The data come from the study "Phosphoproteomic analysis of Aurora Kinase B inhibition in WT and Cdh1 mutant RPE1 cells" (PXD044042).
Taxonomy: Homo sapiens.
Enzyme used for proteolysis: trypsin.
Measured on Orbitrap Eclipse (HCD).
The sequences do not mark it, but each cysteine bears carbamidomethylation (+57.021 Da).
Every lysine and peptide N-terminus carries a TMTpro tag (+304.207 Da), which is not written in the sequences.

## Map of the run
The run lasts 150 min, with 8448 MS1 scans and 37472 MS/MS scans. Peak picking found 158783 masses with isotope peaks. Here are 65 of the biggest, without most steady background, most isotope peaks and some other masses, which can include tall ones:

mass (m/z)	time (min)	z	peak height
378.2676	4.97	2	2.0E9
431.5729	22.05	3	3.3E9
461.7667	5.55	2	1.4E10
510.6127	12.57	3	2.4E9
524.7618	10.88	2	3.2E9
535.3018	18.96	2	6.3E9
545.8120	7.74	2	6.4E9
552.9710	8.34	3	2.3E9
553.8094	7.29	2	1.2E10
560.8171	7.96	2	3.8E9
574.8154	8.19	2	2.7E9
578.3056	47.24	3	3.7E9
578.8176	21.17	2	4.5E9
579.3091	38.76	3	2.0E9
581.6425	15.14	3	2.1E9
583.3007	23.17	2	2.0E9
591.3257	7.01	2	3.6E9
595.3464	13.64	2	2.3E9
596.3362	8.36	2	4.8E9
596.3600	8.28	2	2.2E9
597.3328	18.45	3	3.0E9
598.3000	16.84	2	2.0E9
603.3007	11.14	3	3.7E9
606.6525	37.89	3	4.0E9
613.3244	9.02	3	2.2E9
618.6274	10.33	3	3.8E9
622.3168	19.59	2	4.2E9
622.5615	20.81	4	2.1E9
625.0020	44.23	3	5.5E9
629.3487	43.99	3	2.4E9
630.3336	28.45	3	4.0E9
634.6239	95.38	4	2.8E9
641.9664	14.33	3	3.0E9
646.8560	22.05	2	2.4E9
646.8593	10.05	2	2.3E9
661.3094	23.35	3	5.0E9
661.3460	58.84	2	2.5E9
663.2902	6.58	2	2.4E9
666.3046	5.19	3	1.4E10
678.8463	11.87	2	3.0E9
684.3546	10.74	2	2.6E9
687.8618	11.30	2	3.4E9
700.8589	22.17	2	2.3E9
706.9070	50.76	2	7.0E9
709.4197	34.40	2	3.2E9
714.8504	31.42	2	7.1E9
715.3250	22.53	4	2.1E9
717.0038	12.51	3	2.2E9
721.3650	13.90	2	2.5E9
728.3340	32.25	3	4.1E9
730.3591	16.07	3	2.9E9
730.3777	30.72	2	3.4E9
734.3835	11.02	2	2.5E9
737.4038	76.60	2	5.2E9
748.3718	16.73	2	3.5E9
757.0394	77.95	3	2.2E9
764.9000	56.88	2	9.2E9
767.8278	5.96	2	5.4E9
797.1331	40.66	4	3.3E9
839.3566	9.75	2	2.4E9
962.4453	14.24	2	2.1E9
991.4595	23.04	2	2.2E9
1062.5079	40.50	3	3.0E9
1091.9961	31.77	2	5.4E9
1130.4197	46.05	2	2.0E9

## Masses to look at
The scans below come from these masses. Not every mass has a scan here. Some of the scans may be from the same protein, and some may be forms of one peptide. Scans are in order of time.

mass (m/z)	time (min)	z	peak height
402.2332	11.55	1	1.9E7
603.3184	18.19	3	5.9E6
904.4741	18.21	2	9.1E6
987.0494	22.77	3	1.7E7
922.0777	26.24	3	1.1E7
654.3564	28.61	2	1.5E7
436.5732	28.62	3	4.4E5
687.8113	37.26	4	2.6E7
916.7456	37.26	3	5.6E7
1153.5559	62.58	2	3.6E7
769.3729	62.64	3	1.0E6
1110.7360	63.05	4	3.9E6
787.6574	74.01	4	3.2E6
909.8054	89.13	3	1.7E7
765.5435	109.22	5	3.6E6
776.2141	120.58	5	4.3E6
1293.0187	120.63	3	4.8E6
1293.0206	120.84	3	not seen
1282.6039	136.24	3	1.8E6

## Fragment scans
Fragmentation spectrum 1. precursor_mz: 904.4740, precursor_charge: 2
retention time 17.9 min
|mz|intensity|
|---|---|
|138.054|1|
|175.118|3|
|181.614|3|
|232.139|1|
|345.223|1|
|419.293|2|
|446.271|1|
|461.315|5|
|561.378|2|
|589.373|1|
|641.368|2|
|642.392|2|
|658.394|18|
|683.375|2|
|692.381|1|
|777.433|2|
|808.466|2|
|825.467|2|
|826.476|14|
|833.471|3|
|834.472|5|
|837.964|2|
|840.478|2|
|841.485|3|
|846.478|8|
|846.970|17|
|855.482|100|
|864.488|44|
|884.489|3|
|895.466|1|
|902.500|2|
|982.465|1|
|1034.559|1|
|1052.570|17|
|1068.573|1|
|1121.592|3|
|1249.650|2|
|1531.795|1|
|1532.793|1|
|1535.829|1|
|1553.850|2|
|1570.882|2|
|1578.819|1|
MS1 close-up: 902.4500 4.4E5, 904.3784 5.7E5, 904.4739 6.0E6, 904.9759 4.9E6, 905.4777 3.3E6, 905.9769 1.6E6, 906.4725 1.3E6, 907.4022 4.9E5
Match: RQS[+79.9663]PEPSPVTLGR (prob. 0.99)
Protein: Bromodomain adjacent to zinc finger domain protein 1A (BAZ1A, Q9NRL2)
Peaks accounted for: 175.118 -> y1+, 232.139 -> y2+, 345.223 -> y3+, 446.271 -> y4+, 461.315 -> b1+, 561.378 -> a2+, 589.373 -> b2+, 642.392 -> y6+, 658.394 -> b3-H3PO4+, 683.375 -> b10-H3PO4++, 808.466 -> y8-H2O+, 826.476 -> y8+, 855.482 -> p-H3PO4++, 884.489 -> b5-H3PO4+, 895.466 -> p-H2O++, 982.465 -> b5+, 1034.559 -> y10-H2O+, 1052.570 -> y10+, 1068.573 -> b7-H3PO4+, 1121.592 -> y11-H3PO4+, 1249.650 -> y12-H3PO4+

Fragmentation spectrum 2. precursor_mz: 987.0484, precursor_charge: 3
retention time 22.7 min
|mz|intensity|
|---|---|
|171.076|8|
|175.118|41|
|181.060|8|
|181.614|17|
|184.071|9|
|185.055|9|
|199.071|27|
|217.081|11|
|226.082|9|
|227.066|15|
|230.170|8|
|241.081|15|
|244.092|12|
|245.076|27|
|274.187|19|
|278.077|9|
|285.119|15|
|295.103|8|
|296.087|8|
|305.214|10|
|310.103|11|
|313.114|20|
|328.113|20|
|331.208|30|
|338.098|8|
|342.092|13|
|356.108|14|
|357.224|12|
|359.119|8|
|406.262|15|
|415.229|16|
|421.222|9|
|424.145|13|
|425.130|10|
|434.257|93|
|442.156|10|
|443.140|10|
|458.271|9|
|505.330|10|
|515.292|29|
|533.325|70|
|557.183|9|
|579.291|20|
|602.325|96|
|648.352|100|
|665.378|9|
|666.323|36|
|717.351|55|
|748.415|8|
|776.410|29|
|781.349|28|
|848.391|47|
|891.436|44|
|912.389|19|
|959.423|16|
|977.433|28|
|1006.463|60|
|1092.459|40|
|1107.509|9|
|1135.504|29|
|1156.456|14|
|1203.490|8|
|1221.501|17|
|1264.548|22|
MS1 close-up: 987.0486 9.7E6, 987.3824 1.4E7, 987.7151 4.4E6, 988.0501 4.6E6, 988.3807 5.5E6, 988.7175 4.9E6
Match: EVDQDDEENS[+79.9663]EEDEMDSGTM[+15.9949]VR (prob. 0.99)
Protein: Serine/threonine-protein kinase 4 (STK4, Q13043)
Peaks accounted for: 175.118 -> y1+, 217.081 -> int. DE-CO, 227.066 -> int. DE-H2O, 244.092 -> int. DQ, 245.076 -> int. DE, 274.187 -> y2+, 305.214 -> cleaved tag, 357.224 -> y3-CH4SO+, 359.119 -> int. DQD, 406.262 -> a1+, 421.222 -> y3+, 434.257 -> b1+, 458.271 -> y4-CH4SO+, 505.330 -> a2+, 515.292 -> y5-CH4SO+, 533.325 -> b2+, 579.291 -> y5+, 602.325 -> y6-CH4SO+, 648.352 -> b3+, 666.323 -> y6+, 717.351 -> y7-CH4SO+, 748.415 -> a4+, 776.410 -> b4+, 781.349 -> y7+, 848.391 -> y8-CH4SO+, 891.436 -> b5+, 912.389 -> y8+, 977.433 -> y9-CH4SO+, 1006.463 -> b6+, 1092.459 -> y10-CH4SO+, 1107.509 -> a7+, 1135.504 -> b7+, 1156.456 -> y10+, 1221.501 -> y11-CH4SO+, 1264.548 -> b8+

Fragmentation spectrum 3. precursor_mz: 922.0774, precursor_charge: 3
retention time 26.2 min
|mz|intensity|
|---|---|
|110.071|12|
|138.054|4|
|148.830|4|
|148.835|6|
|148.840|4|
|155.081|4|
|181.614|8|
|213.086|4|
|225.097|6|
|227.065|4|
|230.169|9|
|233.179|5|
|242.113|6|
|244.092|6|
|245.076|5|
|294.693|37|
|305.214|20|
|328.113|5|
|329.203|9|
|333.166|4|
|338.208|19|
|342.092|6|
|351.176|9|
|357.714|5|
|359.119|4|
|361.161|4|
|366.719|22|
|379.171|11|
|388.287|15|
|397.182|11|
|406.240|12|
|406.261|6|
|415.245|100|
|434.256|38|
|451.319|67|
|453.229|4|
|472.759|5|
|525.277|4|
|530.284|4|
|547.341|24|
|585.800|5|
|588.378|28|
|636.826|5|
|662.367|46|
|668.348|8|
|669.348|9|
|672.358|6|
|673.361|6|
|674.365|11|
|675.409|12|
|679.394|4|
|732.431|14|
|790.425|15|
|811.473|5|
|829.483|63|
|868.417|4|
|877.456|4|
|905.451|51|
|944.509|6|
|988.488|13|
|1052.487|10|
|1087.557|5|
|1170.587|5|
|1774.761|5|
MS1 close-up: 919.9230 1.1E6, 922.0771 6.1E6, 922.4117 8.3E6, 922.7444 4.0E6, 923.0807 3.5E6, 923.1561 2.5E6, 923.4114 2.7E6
Match: ELDQDM[+15.9949]VT[+79.9663]EDEDDPGSHK (prob. 0.99)
Protein: Bromodomain adjacent to zinc finger domain protein 1A (BAZ1A, Q9NRL2)
Peaks accounted for: 110.071 -> Imm-H, 155.081 -> int. PG, 213.086 -> int. DP, 225.097 -> int. SH, 227.065 -> int. ED-H2O, 242.113 -> int. PGS, 244.092 -> int. DQ, 245.076 -> int. ED, 294.693 -> y2++, 305.214 -> cleaved tag, 328.113 -> int. DDP, 329.203 -> y3-H2O++, 338.208 -> y3++, 357.714 -> y4-H2O++, 359.119 -> int. DQD, 366.719 -> y4++, 379.171 -> int. PGSH, 406.240 -> y5-H2O++, 406.261 -> a1+, 415.245 -> y5++, 434.256 -> b1+, 451.319 -> y1+, 472.759 -> y6++, 547.341 -> b2+, 588.378 -> y2+, 662.367 -> b3+, 675.409 -> y3+, 732.431 -> y4+, 790.425 -> b4+, 811.473 -> y5-H2O+, 829.483 -> y5+, 877.456 -> a5+, 905.451 -> b5+, 944.509 -> y6+, 988.488 -> b6-CH4SO+, 1052.487 -> b6+, 1087.557 -> b7-CH4SO+

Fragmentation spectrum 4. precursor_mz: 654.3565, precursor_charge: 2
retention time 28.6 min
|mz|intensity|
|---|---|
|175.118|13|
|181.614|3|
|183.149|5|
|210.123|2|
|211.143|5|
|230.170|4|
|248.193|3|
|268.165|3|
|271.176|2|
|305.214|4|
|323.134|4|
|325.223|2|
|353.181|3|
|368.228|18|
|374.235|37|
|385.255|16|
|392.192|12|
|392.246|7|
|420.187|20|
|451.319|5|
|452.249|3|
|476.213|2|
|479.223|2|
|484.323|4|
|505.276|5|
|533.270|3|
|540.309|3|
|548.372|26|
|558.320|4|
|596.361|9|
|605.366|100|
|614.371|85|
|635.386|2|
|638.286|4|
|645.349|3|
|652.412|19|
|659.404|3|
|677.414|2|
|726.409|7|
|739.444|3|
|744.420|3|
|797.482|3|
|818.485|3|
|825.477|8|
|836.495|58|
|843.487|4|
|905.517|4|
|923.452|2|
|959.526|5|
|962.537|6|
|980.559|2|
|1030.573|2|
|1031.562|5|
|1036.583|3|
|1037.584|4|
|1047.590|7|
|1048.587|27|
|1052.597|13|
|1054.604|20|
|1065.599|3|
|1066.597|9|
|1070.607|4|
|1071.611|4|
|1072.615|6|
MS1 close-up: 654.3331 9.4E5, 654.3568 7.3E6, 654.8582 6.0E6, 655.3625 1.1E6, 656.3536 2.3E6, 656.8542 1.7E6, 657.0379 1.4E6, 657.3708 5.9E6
Match: S[+79.9663]PSPAVPLR (prob. 0.99)
Protein: Nuclear factor related to kappa-B-binding protein (NFRKB, Q6P4R8)
Peaks accounted for: 175.118 -> y1+, 183.149 -> int. PL-CO, 211.143 -> int. PL, 268.165 -> int. PAV, 271.176 -> y2-NH3+, 305.214 -> cleaved tag, 353.181 -> int. PSPA, 368.228 -> y3-NH3+, 385.255 -> y3+, 452.249 -> int. PSPAV, 484.323 -> y4+, 558.320 -> b3-H3PO4+, 605.366 -> p-H3PO4++, 635.386 -> y6-NH3+, 638.286 -> b3-H2O+, 645.349 -> p-H2O++, 652.412 -> y6+, 726.409 -> b5-H3PO4+, 739.444 -> y7+, 818.485 -> y8-H2O+, 825.477 -> b6-H3PO4+, 836.495 -> y8+, 923.452 -> b6+

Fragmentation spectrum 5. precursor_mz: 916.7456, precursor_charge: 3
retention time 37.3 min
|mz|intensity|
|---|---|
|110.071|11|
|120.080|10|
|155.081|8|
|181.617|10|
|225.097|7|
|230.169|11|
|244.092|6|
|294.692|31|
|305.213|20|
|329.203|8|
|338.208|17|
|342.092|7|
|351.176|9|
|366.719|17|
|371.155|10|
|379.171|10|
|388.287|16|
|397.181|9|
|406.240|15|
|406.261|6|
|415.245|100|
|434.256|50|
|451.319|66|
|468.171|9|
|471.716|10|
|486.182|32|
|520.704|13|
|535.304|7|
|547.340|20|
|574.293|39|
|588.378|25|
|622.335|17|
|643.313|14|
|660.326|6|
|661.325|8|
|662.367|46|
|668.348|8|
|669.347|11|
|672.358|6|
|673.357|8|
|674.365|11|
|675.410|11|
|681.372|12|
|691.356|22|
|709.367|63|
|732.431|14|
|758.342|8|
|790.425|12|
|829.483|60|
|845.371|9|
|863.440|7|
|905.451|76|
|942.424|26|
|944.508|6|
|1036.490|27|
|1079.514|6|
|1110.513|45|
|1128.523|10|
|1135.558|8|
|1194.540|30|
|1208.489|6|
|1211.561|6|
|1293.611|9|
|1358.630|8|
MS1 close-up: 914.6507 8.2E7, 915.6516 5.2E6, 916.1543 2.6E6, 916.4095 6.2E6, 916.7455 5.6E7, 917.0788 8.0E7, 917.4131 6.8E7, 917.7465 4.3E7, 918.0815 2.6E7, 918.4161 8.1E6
Against scan 3, this peptide measures about 16.00 Da lighter. The peaks in common include that scan's y2++, y3+, y3++, y4+, y4++, y5+, y5++ and y6+. Shifted by that mass: that scan's b6+ to 1036.490.
Match: ELDQDMVT[+79.9663]EDEDDPGSHK (prob. 0.99)
Protein: Bromodomain adjacent to zinc finger domain protein 1A (BAZ1A, Q9NRL2)
Peaks accounted for: 110.071 -> Imm-H, 155.081 -> int. PG, 225.097 -> int. SH, 244.092 -> int. DQ, 294.692 -> y2++, 305.213 -> cleaved tag, 329.203 -> y3-H2O++, 338.208 -> y3++, 366.719 -> y4++, 379.171 -> int. PGSH, 406.240 -> y5-H2O++, 406.261 -> a1+, 415.245 -> y5++, 434.256 -> b1+, 451.319 -> y1+, 547.340 -> b2+, 588.378 -> y2+, 662.367 -> b3+, 675.410 -> y3+, 732.431 -> y4+, 758.342 -> y11-H3PO4++, 790.425 -> b4+, 829.483 -> y5+, 905.451 -> b5+, 944.508 -> y6+, 1036.490 -> b6+, 1135.558 -> b7+

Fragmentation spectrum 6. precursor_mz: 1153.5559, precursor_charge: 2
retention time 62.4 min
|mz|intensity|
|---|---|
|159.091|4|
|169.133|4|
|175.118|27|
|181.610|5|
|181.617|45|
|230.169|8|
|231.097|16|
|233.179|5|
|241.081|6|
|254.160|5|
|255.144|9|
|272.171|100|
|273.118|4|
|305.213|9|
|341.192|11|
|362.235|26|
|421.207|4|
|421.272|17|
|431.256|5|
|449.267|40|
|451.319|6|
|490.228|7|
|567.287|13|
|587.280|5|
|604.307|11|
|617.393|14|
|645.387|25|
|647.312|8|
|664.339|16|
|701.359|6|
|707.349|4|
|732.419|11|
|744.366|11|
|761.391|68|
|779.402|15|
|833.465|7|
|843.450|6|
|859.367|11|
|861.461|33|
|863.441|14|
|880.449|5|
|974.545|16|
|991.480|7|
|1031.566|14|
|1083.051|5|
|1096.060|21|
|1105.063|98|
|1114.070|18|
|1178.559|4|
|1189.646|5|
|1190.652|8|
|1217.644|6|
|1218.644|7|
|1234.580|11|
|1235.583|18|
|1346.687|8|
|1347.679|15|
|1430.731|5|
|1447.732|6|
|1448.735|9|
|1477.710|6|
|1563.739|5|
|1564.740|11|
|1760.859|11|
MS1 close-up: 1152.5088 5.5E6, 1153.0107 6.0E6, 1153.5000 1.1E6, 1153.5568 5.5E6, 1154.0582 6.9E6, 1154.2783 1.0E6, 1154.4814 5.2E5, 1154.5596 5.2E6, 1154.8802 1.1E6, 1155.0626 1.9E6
Match: GSPVSEIGWETPPPES[+79.9663]PR (prob. 0.99)
Protein: Beta-1-syntrophin (SNTB1, Q13884)
Peaks accounted for: 159.091 -> Imm-W, 175.118 -> y1+, 231.097 -> int. ET, 254.160 -> y2-H2O+, 255.144 -> y2-NH3+, 272.171 -> y2+, 305.213 -> cleaved tag, 341.192 -> y3-H3PO4+, 362.235 -> b1+, 421.207 -> int. PPPE, 421.272 -> a2+, 431.256 -> b2-H2O+, 449.267 -> b2+, 567.287 -> y5-H3PO4+, 617.393 -> a4+, 645.387 -> b4+, 664.339 -> y6-H3PO4+, 732.419 -> b5+, 761.391 -> y7-H3PO4+, 833.465 -> a6+, 843.450 -> b6-H2O+, 859.367 -> y7+, 861.461 -> b6+, 974.545 -> b7+, 991.480 -> y9-H3PO4+, 1031.566 -> b8+, 1189.646 -> a9+, 1217.644 -> b9+, 1218.644 -> b9+ isotope, 1234.580 -> y11-H3PO4+, 1346.687 -> b10+, 1447.732 -> b11+, 1448.735 -> b11+ isotope, 1563.739 -> y14-H3PO4+

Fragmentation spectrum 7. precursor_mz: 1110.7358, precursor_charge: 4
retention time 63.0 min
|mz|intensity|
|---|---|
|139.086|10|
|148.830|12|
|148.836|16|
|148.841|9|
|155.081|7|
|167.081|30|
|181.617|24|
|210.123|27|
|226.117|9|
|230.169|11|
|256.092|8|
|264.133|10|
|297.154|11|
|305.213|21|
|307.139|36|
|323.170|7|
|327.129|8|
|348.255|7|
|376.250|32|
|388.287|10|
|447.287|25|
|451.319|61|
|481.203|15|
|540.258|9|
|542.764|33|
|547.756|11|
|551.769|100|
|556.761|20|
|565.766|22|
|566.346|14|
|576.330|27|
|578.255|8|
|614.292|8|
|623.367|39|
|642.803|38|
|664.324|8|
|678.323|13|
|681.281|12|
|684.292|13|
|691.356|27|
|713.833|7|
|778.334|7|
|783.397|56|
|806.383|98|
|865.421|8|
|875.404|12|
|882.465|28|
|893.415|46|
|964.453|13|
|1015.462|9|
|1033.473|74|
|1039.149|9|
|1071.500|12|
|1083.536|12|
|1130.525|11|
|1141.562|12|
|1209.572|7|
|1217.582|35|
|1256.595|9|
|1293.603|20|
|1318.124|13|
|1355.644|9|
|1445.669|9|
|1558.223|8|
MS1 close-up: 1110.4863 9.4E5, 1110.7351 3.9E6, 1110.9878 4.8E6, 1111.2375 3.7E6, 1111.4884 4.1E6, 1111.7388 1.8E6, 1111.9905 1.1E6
Match: AAEDDSAS[+79.9663]PPGAAS[+79.9663]DAEPGDEERPGLQVDCVVCGDK (prob. 0.99)
Protein: Nuclear receptor subfamily 2 group F member 6 (NR2F6, P10588)
Peaks accounted for: 155.081 -> int. PG, 226.117 -> int. PGA, 297.154 -> int. PGAA, 305.213 -> cleaved tag, 323.170 -> int. PPGA, 348.255 -> a1+, 376.250 -> b1+, 447.287 -> b2+, 451.319 -> y1+, 566.346 -> y2+, 576.330 -> b3+, 623.367 -> y3+, 684.292 -> int. PGDEER, 691.356 -> b4+, 783.397 -> y4+, 806.383 -> b5+, 865.421 -> a6+, 875.404 -> b6-H2O+, 882.465 -> y5+, 893.415 -> b6+, 964.453 -> b7+, 1033.473 -> b8-H3PO4+, 1130.525 -> b9-H3PO4+, 1141.562 -> y7+, 1217.582 -> y19++, 1256.595 -> y8+

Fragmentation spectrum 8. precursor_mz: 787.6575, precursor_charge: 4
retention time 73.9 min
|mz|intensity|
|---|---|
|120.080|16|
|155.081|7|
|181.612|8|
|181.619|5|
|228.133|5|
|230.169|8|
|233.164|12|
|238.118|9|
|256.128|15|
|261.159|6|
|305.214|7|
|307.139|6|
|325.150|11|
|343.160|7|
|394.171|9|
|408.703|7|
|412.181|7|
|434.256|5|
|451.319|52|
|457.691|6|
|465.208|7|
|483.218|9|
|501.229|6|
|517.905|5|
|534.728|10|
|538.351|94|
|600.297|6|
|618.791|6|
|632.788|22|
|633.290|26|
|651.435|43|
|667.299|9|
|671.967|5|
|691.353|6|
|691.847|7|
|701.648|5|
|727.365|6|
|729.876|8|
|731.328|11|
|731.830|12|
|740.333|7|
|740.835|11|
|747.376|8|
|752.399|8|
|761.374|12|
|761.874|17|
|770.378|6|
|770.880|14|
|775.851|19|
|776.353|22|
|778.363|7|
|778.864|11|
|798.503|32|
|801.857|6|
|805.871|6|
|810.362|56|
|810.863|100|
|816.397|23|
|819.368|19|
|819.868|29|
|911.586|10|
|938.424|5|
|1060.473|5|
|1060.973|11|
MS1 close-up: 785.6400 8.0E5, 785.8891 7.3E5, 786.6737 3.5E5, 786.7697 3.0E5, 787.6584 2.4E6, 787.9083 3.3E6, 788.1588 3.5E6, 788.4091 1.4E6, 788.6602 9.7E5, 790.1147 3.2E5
Match: SM[+15.9949]AHS[+79.9663]PGPVSQASPGTSSAVLFLSK (prob. 0.95)
Protein: [F-actin]-monooxygenase MICAL1 (MICAL1, Q8TDZ2)
Peaks accounted for: 120.080 -> Imm-F, 155.081 -> int. PG, 233.164 -> int. LF-CO, 238.118 -> int. ASP-H2O, 256.128 -> int. ASP, 261.159 -> int. LF, 305.214 -> cleaved tag, 343.160 -> int. SPGT, 408.703 -> b5-H3PO4++, 451.319 -> y1+, 457.691 -> b5++, 501.229 -> int. PGTSSA, 534.728 -> b7++, 538.351 -> y2+, 632.788 -> b9++, 633.290 -> b9++ isotope, 651.435 -> y3+, 667.299 -> b10-H2O++, 731.328 -> b11-H2O++, 731.830 -> b11-H2O++ isotope, 740.333 -> b11++, 740.835 -> b11++ isotope, 747.376 -> b4+, 770.378 -> b13-H3PO4++, 775.851 -> b12++, 776.353 -> b12++ isotope, 798.503 -> y4+, 810.362 -> b13-H2O++, 810.863 -> b13-H2O++ isotope, 816.397 -> b5-H3PO4+, 819.368 -> b13++, 819.868 -> b13++ isotope, 911.586 -> y5+, 938.424 -> b16-NH3++, 1060.473 -> b19-H2O++, 1060.973 -> b19-NH3++

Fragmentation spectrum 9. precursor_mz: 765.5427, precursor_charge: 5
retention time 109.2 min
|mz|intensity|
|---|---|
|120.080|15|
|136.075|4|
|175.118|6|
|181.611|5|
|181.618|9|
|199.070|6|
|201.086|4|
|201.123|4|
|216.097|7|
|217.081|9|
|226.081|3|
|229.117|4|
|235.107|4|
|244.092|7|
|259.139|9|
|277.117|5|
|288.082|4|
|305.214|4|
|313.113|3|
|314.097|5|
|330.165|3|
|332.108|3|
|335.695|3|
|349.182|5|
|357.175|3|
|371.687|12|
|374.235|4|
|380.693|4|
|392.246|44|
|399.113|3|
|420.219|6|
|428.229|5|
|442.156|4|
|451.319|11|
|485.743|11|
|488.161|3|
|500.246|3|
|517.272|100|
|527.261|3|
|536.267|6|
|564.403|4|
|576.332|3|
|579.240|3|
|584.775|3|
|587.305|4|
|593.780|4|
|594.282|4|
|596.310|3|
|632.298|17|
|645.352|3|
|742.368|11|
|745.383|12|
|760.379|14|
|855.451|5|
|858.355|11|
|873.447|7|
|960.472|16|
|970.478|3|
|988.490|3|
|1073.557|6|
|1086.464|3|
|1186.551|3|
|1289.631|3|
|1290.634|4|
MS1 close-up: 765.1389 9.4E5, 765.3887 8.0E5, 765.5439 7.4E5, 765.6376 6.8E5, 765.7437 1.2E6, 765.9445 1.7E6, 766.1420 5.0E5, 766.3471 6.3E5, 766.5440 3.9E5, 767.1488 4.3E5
Match: SPSS[+79.9663]DLDTDAEGDDFELLDQSELSQLDPASSR (prob. 0.80); alternatively SPS[+79.9663]SDLDTDAEGDDFELLDQSELSQLDPASSR (prob. 0.10)
Protein: Reticulophagy regulator 3 (RETREG3, Q86VR2)
Peaks accounted for under the best match: 120.080 -> Imm-F, 175.118 -> y1+, 199.070 -> int. DT-H2O, 201.086 -> int. AE, 201.123 -> int. LS, 216.097 -> int. QS, 217.081 -> int. DT, 229.117 -> int. DL, 244.092 -> int. DQ, 259.139 -> y5++, 277.117 -> int. FE, 288.082 -> int. GDD, 305.214 -> cleaved tag, 314.097 -> int. DTD-H2O, 330.165 -> int. LDT, 332.108 -> int. DTD, 349.182 -> y3+, 357.175 -> int. LDQ, 392.246 -> b1+, 420.219 -> y4+, 500.246 -> y5-NH3+, 517.272 -> y5+, 576.332 -> b3+, 632.298 -> y6+, 645.352 -> b4-H3PO4+, 745.383 -> y7+, 760.379 -> b5-H3PO4+, 858.355 -> b5+, 873.447 -> y8+, 960.472 -> y9+, 988.490 -> b7-H3PO4+, 1073.557 -> y10+, 1086.464 -> b7+, 1289.631 -> y12+, 1290.634 -> y12+ isotope

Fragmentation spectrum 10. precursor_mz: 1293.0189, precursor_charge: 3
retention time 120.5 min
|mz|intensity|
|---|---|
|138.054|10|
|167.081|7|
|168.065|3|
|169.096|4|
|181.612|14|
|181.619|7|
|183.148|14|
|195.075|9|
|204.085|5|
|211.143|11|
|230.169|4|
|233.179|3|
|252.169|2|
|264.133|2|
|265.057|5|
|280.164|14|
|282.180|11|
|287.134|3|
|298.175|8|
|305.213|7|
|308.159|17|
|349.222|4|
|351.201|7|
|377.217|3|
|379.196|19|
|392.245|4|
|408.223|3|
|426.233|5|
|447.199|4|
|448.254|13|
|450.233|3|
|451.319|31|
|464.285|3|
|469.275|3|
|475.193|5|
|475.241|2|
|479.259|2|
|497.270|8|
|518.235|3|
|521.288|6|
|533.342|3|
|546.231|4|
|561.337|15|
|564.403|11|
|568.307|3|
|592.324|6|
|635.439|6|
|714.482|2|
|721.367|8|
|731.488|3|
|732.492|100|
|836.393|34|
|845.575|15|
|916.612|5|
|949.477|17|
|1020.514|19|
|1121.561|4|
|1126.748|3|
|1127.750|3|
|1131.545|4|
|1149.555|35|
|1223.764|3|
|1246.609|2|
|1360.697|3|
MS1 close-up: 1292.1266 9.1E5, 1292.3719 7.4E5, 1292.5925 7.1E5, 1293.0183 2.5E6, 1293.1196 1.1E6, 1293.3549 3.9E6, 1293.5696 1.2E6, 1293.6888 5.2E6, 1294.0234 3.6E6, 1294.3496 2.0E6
Match: SEAEDLAEPLSSTEGVAPLSQAPS[+79.9663]PLAIPAIK (prob. 0.70); alternatively SEAEDLAEPLSSTEGVAPLS[+79.9663]QAPSPLAIPAIK (prob. 0.10); alternatively SEAEDLAEPLS[+79.9663]STEGVAPLSQAPSPLAIPAIK (prob. 0.05); alternatively SEAEDLAEPLSS[+79.9663]TEGVAPLSQAPSPLAIPAIK (prob. 0.05)
Protein: Nuclear factor related to kappa-B-binding protein (NFRKB, Q6P4R8)
Peaks accounted for under the best match: 169.096 -> int. AP, 183.148 -> int. PL-CO, 211.143 -> int. PL, 265.057 -> int. PS[+79.9663], 280.164 -> int. PLS-H2O, 282.180 -> int. APL, 287.134 -> int. SQA, 298.175 -> int. PLS, 305.213 -> cleaved tag, 392.245 -> b1+, 426.233 -> int. PLSQ, 451.319 -> y1+, 475.193 -> int. PS[+79.9663]PL, 497.270 -> int. PLSQA, 521.288 -> b2+, 546.231 -> int. PS[+79.9663]PLA, 564.403 -> y2+, 592.324 -> b3+, 635.439 -> y3+, 714.482 -> y4-H2O+, 721.367 -> b4+, 732.492 -> y4+, 836.393 -> b5+, 845.575 -> y5+, 916.612 -> y6+, 949.477 -> b6+, 1020.514 -> b7+, 1121.561 -> a8+, 1126.748 -> y8+, 1127.750 -> y8+ isotope, 1131.545 -> b8-H2O+, 1149.555 -> b8+, 1246.609 -> b9+

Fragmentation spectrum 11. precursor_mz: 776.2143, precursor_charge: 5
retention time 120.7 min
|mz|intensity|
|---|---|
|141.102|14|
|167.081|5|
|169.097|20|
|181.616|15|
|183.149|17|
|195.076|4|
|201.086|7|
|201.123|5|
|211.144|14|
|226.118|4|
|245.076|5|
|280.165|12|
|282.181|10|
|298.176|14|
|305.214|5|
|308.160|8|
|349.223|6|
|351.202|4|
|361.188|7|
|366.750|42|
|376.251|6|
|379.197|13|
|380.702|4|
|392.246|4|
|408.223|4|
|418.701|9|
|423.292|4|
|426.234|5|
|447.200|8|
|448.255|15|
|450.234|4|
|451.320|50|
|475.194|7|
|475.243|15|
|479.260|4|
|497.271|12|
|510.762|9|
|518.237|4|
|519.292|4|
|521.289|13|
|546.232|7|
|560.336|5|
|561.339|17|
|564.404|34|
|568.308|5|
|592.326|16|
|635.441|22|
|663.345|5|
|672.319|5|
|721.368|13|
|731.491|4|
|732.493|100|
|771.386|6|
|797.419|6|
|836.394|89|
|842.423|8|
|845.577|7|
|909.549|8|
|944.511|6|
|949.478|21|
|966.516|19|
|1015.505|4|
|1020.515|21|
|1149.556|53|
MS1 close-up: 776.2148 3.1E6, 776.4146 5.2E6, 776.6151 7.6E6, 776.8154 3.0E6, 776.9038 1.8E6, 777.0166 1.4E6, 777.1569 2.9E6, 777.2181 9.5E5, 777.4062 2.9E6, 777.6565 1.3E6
Match: SEAEDLAEPLSSTEGVAPLSQAPS[+79.9663]PLAIPAIK (prob. 0.60); alternatively SEAEDLAEPLS[+79.9663]STEGVAPLSQAPSPLAIPAIK (prob. 0.10); alternatively SEAEDLAEPLSS[+79.9663]TEGVAPLSQAPSPLAIPAIK (prob. 0.10); alternatively SEAEDLAEPLSSTEGVAPLS[+79.9663]QAPSPLAIPAIK (prob. 0.05)
Protein: Nuclear factor related to kappa-B-binding protein (NFRKB, Q6P4R8)
Peaks accounted for under the best match: 141.102 -> int. AP-CO, 169.097 -> int. AP, 183.149 -> int. PL-CO, 201.086 -> int. EA, 201.123 -> int. LS, 211.144 -> int. PL, 245.076 -> int. ED, 280.165 -> int. PLS-H2O, 282.181 -> int. APL, 298.176 -> int. PLS, 305.214 -> cleaved tag, 366.750 -> y4++, 392.246 -> b1+, 423.292 -> y5++, 426.234 -> int. PLSQ, 451.320 -> y1+, 475.194 -> int. PS[+79.9663]PL, 497.271 -> int. PLSQA, 521.289 -> b2+, 546.232 -> int. PS[+79.9663]PLA, 564.404 -> y2+, 592.326 -> b3+, 635.441 -> y3+, 721.368 -> b4+, 732.493 -> y4+, 836.394 -> b5+, 845.577 -> y5+, 949.478 -> b6+, 1020.515 -> b7+, 1149.556 -> b8+

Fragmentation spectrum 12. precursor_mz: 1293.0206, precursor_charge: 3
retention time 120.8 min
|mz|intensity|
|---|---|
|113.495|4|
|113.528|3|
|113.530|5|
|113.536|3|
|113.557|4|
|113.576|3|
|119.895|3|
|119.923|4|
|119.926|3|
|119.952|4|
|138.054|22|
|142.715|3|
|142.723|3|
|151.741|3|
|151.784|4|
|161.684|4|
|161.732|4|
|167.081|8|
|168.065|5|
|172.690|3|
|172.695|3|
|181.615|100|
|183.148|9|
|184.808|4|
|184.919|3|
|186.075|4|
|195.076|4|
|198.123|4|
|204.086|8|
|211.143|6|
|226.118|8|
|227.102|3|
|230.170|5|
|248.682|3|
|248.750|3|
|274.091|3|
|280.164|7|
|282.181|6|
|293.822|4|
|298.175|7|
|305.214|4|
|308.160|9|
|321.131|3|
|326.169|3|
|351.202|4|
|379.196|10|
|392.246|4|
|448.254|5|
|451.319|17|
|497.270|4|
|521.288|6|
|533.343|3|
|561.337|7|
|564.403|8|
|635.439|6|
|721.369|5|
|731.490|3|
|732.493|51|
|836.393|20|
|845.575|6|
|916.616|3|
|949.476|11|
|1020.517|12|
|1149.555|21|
Match: SEAEDLAEPLSSTEGVAPLSQAPS[+79.9663]PLAIPAIK (prob. 0.70); alternatively SEAEDLAEPLSSTEGVAPLS[+79.9663]QAPSPLAIPAIK (prob. 0.10); alternatively SEAEDLAEPLS[+79.9663]STEGVAPLSQAPSPLAIPAIK (prob. 0.05)
Protein: Nuclear factor related to kappa-B-binding protein (NFRKB, Q6P4R8), if the peptide is right
Peaks accounted for under the best match: 280.164 -> int. PLS-H2O, 282.181 -> int. APL, 298.175 -> int. PLS, 305.214 -> cleaved tag, 392.246 -> b1+, 451.319 -> y1+, 497.270 -> int. PLSQA, 521.288 -> b2+, 564.403 -> y2+, 635.439 -> y3+, 721.369 -> b4+, 732.493 -> y4+, 836.393 -> b5+, 845.575 -> y5+, 916.616 -> y6+, 949.476 -> b6+, 1020.517 -> b7+, 1149.555 -> b8+

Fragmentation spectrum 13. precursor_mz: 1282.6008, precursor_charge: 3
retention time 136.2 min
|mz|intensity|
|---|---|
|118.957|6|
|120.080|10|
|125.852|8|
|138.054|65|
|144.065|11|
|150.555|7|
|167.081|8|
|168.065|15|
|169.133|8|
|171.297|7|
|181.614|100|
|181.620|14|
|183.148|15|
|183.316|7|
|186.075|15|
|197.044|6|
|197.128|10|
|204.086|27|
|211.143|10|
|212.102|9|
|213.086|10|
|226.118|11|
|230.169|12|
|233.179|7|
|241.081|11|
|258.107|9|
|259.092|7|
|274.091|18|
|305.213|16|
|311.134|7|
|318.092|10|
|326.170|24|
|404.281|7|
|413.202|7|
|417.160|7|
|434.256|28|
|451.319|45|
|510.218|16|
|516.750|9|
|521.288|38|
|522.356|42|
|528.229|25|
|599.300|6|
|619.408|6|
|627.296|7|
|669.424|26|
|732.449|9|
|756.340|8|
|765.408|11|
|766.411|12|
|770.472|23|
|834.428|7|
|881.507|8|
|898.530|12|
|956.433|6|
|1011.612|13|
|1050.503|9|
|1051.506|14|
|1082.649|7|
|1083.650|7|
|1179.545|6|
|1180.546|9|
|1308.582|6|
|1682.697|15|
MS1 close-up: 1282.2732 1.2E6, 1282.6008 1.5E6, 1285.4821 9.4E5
Match: ESPFS[+79.9663]SEEEEEDVPLDSDVEQALQTFAK via the M+2 peak (prob. 0.60); alternatively ESPFSS[+79.9663]EEEEEDVPLDSDVEQALQTFAK via the M+2 peak (prob. 0.35)
Protein: [F-actin]-monooxygenase MICAL1 (MICAL1, Q8TDZ2)
Peaks accounted for under the best match: 120.080 -> Imm-F, 305.213 -> cleaved tag, 318.092 -> int. DSD, 326.170 -> int. PLD, 413.202 -> int. PLDS, 417.160 -> int. DSDV, 434.256 -> b1+, 451.319 -> y1+, 521.288 -> b2+, 522.356 -> y2+, 528.229 -> int. PLDSD, 627.296 -> int. PLDSDV, 669.424 -> y3+, 765.408 -> b4+, 766.411 -> b4+ isotope, 770.472 -> y4+, 834.428 -> b5-H3PO4+, 881.507 -> y5-NH3+, 898.530 -> y5+, 1011.612 -> y6+, 1050.503 -> b7-H3PO4+, 1051.506 -> b7-H3PO4+ isotope, 1082.649 -> y7+, 1083.650 -> y7+ isotope, 1179.545 -> b8-H3PO4+, 1180.546 -> b8-H3PO4+ isotope, 1308.582 -> b9-H3PO4+

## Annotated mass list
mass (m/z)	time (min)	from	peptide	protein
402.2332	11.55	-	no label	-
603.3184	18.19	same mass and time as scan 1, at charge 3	RQS[+79.9663]PEPSPVTLGR	BAZ1A
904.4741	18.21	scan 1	RQS[+79.9663]PEPSPVTLGR	BAZ1A
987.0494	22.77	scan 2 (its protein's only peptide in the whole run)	EVDQDDEENS[+79.9663]EEDEMDSGTM[+15.9949]VR	STK4 (rests on one peptide)
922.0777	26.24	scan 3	ELDQDM[+15.9949]VT[+79.9663]EDEDDPGSHK	BAZ1A
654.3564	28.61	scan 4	S[+79.9663]PSPAVPLR	NFRKB
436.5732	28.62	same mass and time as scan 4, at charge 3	S[+79.9663]PSPAVPLR	NFRKB
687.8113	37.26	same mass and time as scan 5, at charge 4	ELDQDMVT[+79.9663]EDEDDPGSHK	BAZ1A
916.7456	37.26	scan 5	ELDQDMVT[+79.9663]EDEDDPGSHK	BAZ1A
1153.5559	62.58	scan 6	GSPVSEIGWETPPPES[+79.9663]PR	SNTB1
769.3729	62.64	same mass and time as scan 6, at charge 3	GSPVSEIGWETPPPES[+79.9663]PR	SNTB1
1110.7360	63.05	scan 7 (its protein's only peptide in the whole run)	AAEDDSAS[+79.9663]PPGAAS[+79.9663]DAEPGDEERPGLQVDCVVCGDK	NR2F6 (rests on one peptide)
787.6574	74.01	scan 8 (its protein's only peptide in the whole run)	SM[+15.9949]AHS[+79.9663]PGPVSQASPGTSSAVLFLSK	MICAL1 (rests on one peptide)
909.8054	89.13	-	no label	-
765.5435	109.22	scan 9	SPSS[+79.9663]DLDTDAEGDDFELLDQSELSQLDPASSR (site uncertain)	RETREG3
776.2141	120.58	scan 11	SEAEDLAEPLSSTEGVAPLSQAPS[+79.9663]PLAIPAIK (site uncertain)	NFRKB
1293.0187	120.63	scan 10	SEAEDLAEPLSSTEGVAPLSQAPS[+79.9663]PLAIPAIK (site uncertain)	NFRKB
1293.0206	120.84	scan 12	SEAEDLAEPLSSTEGVAPLSQAPS[+79.9663]PLAIPAIK (uncertain)	NFRKB, if the peptide is right
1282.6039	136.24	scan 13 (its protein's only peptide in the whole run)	ESPFS[+79.9663]SEEEEEDVPLDSDVEQALQTFAK via the M+2 peak (site uncertain)	MICAL1 (rests on one peptide)

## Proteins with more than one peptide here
- Scans 1, 3 and 5: 2 peptides of Bromodomain adjacent to zinc finger domain protein 1A (BAZ1A, Q9NRL2). These scans cover residues 724-741 and 1411-1423 of its 1556 residues.
- Scans 4, 10 and 11: 2 peptides of Nuclear factor related to kappa-B-binding protein (NFRKB, Q6P4R8). These scans cover residues 226-234 and 328-359 of its 1299 residues. Scan 12 may belong here too.
- Scans 8 and 13: 2 peptides of [F-actin]-monooxygenase MICAL1 (MICAL1, Q8TDZ2). These scans cover residues 613-637 and 871-898 of its 1067 residues.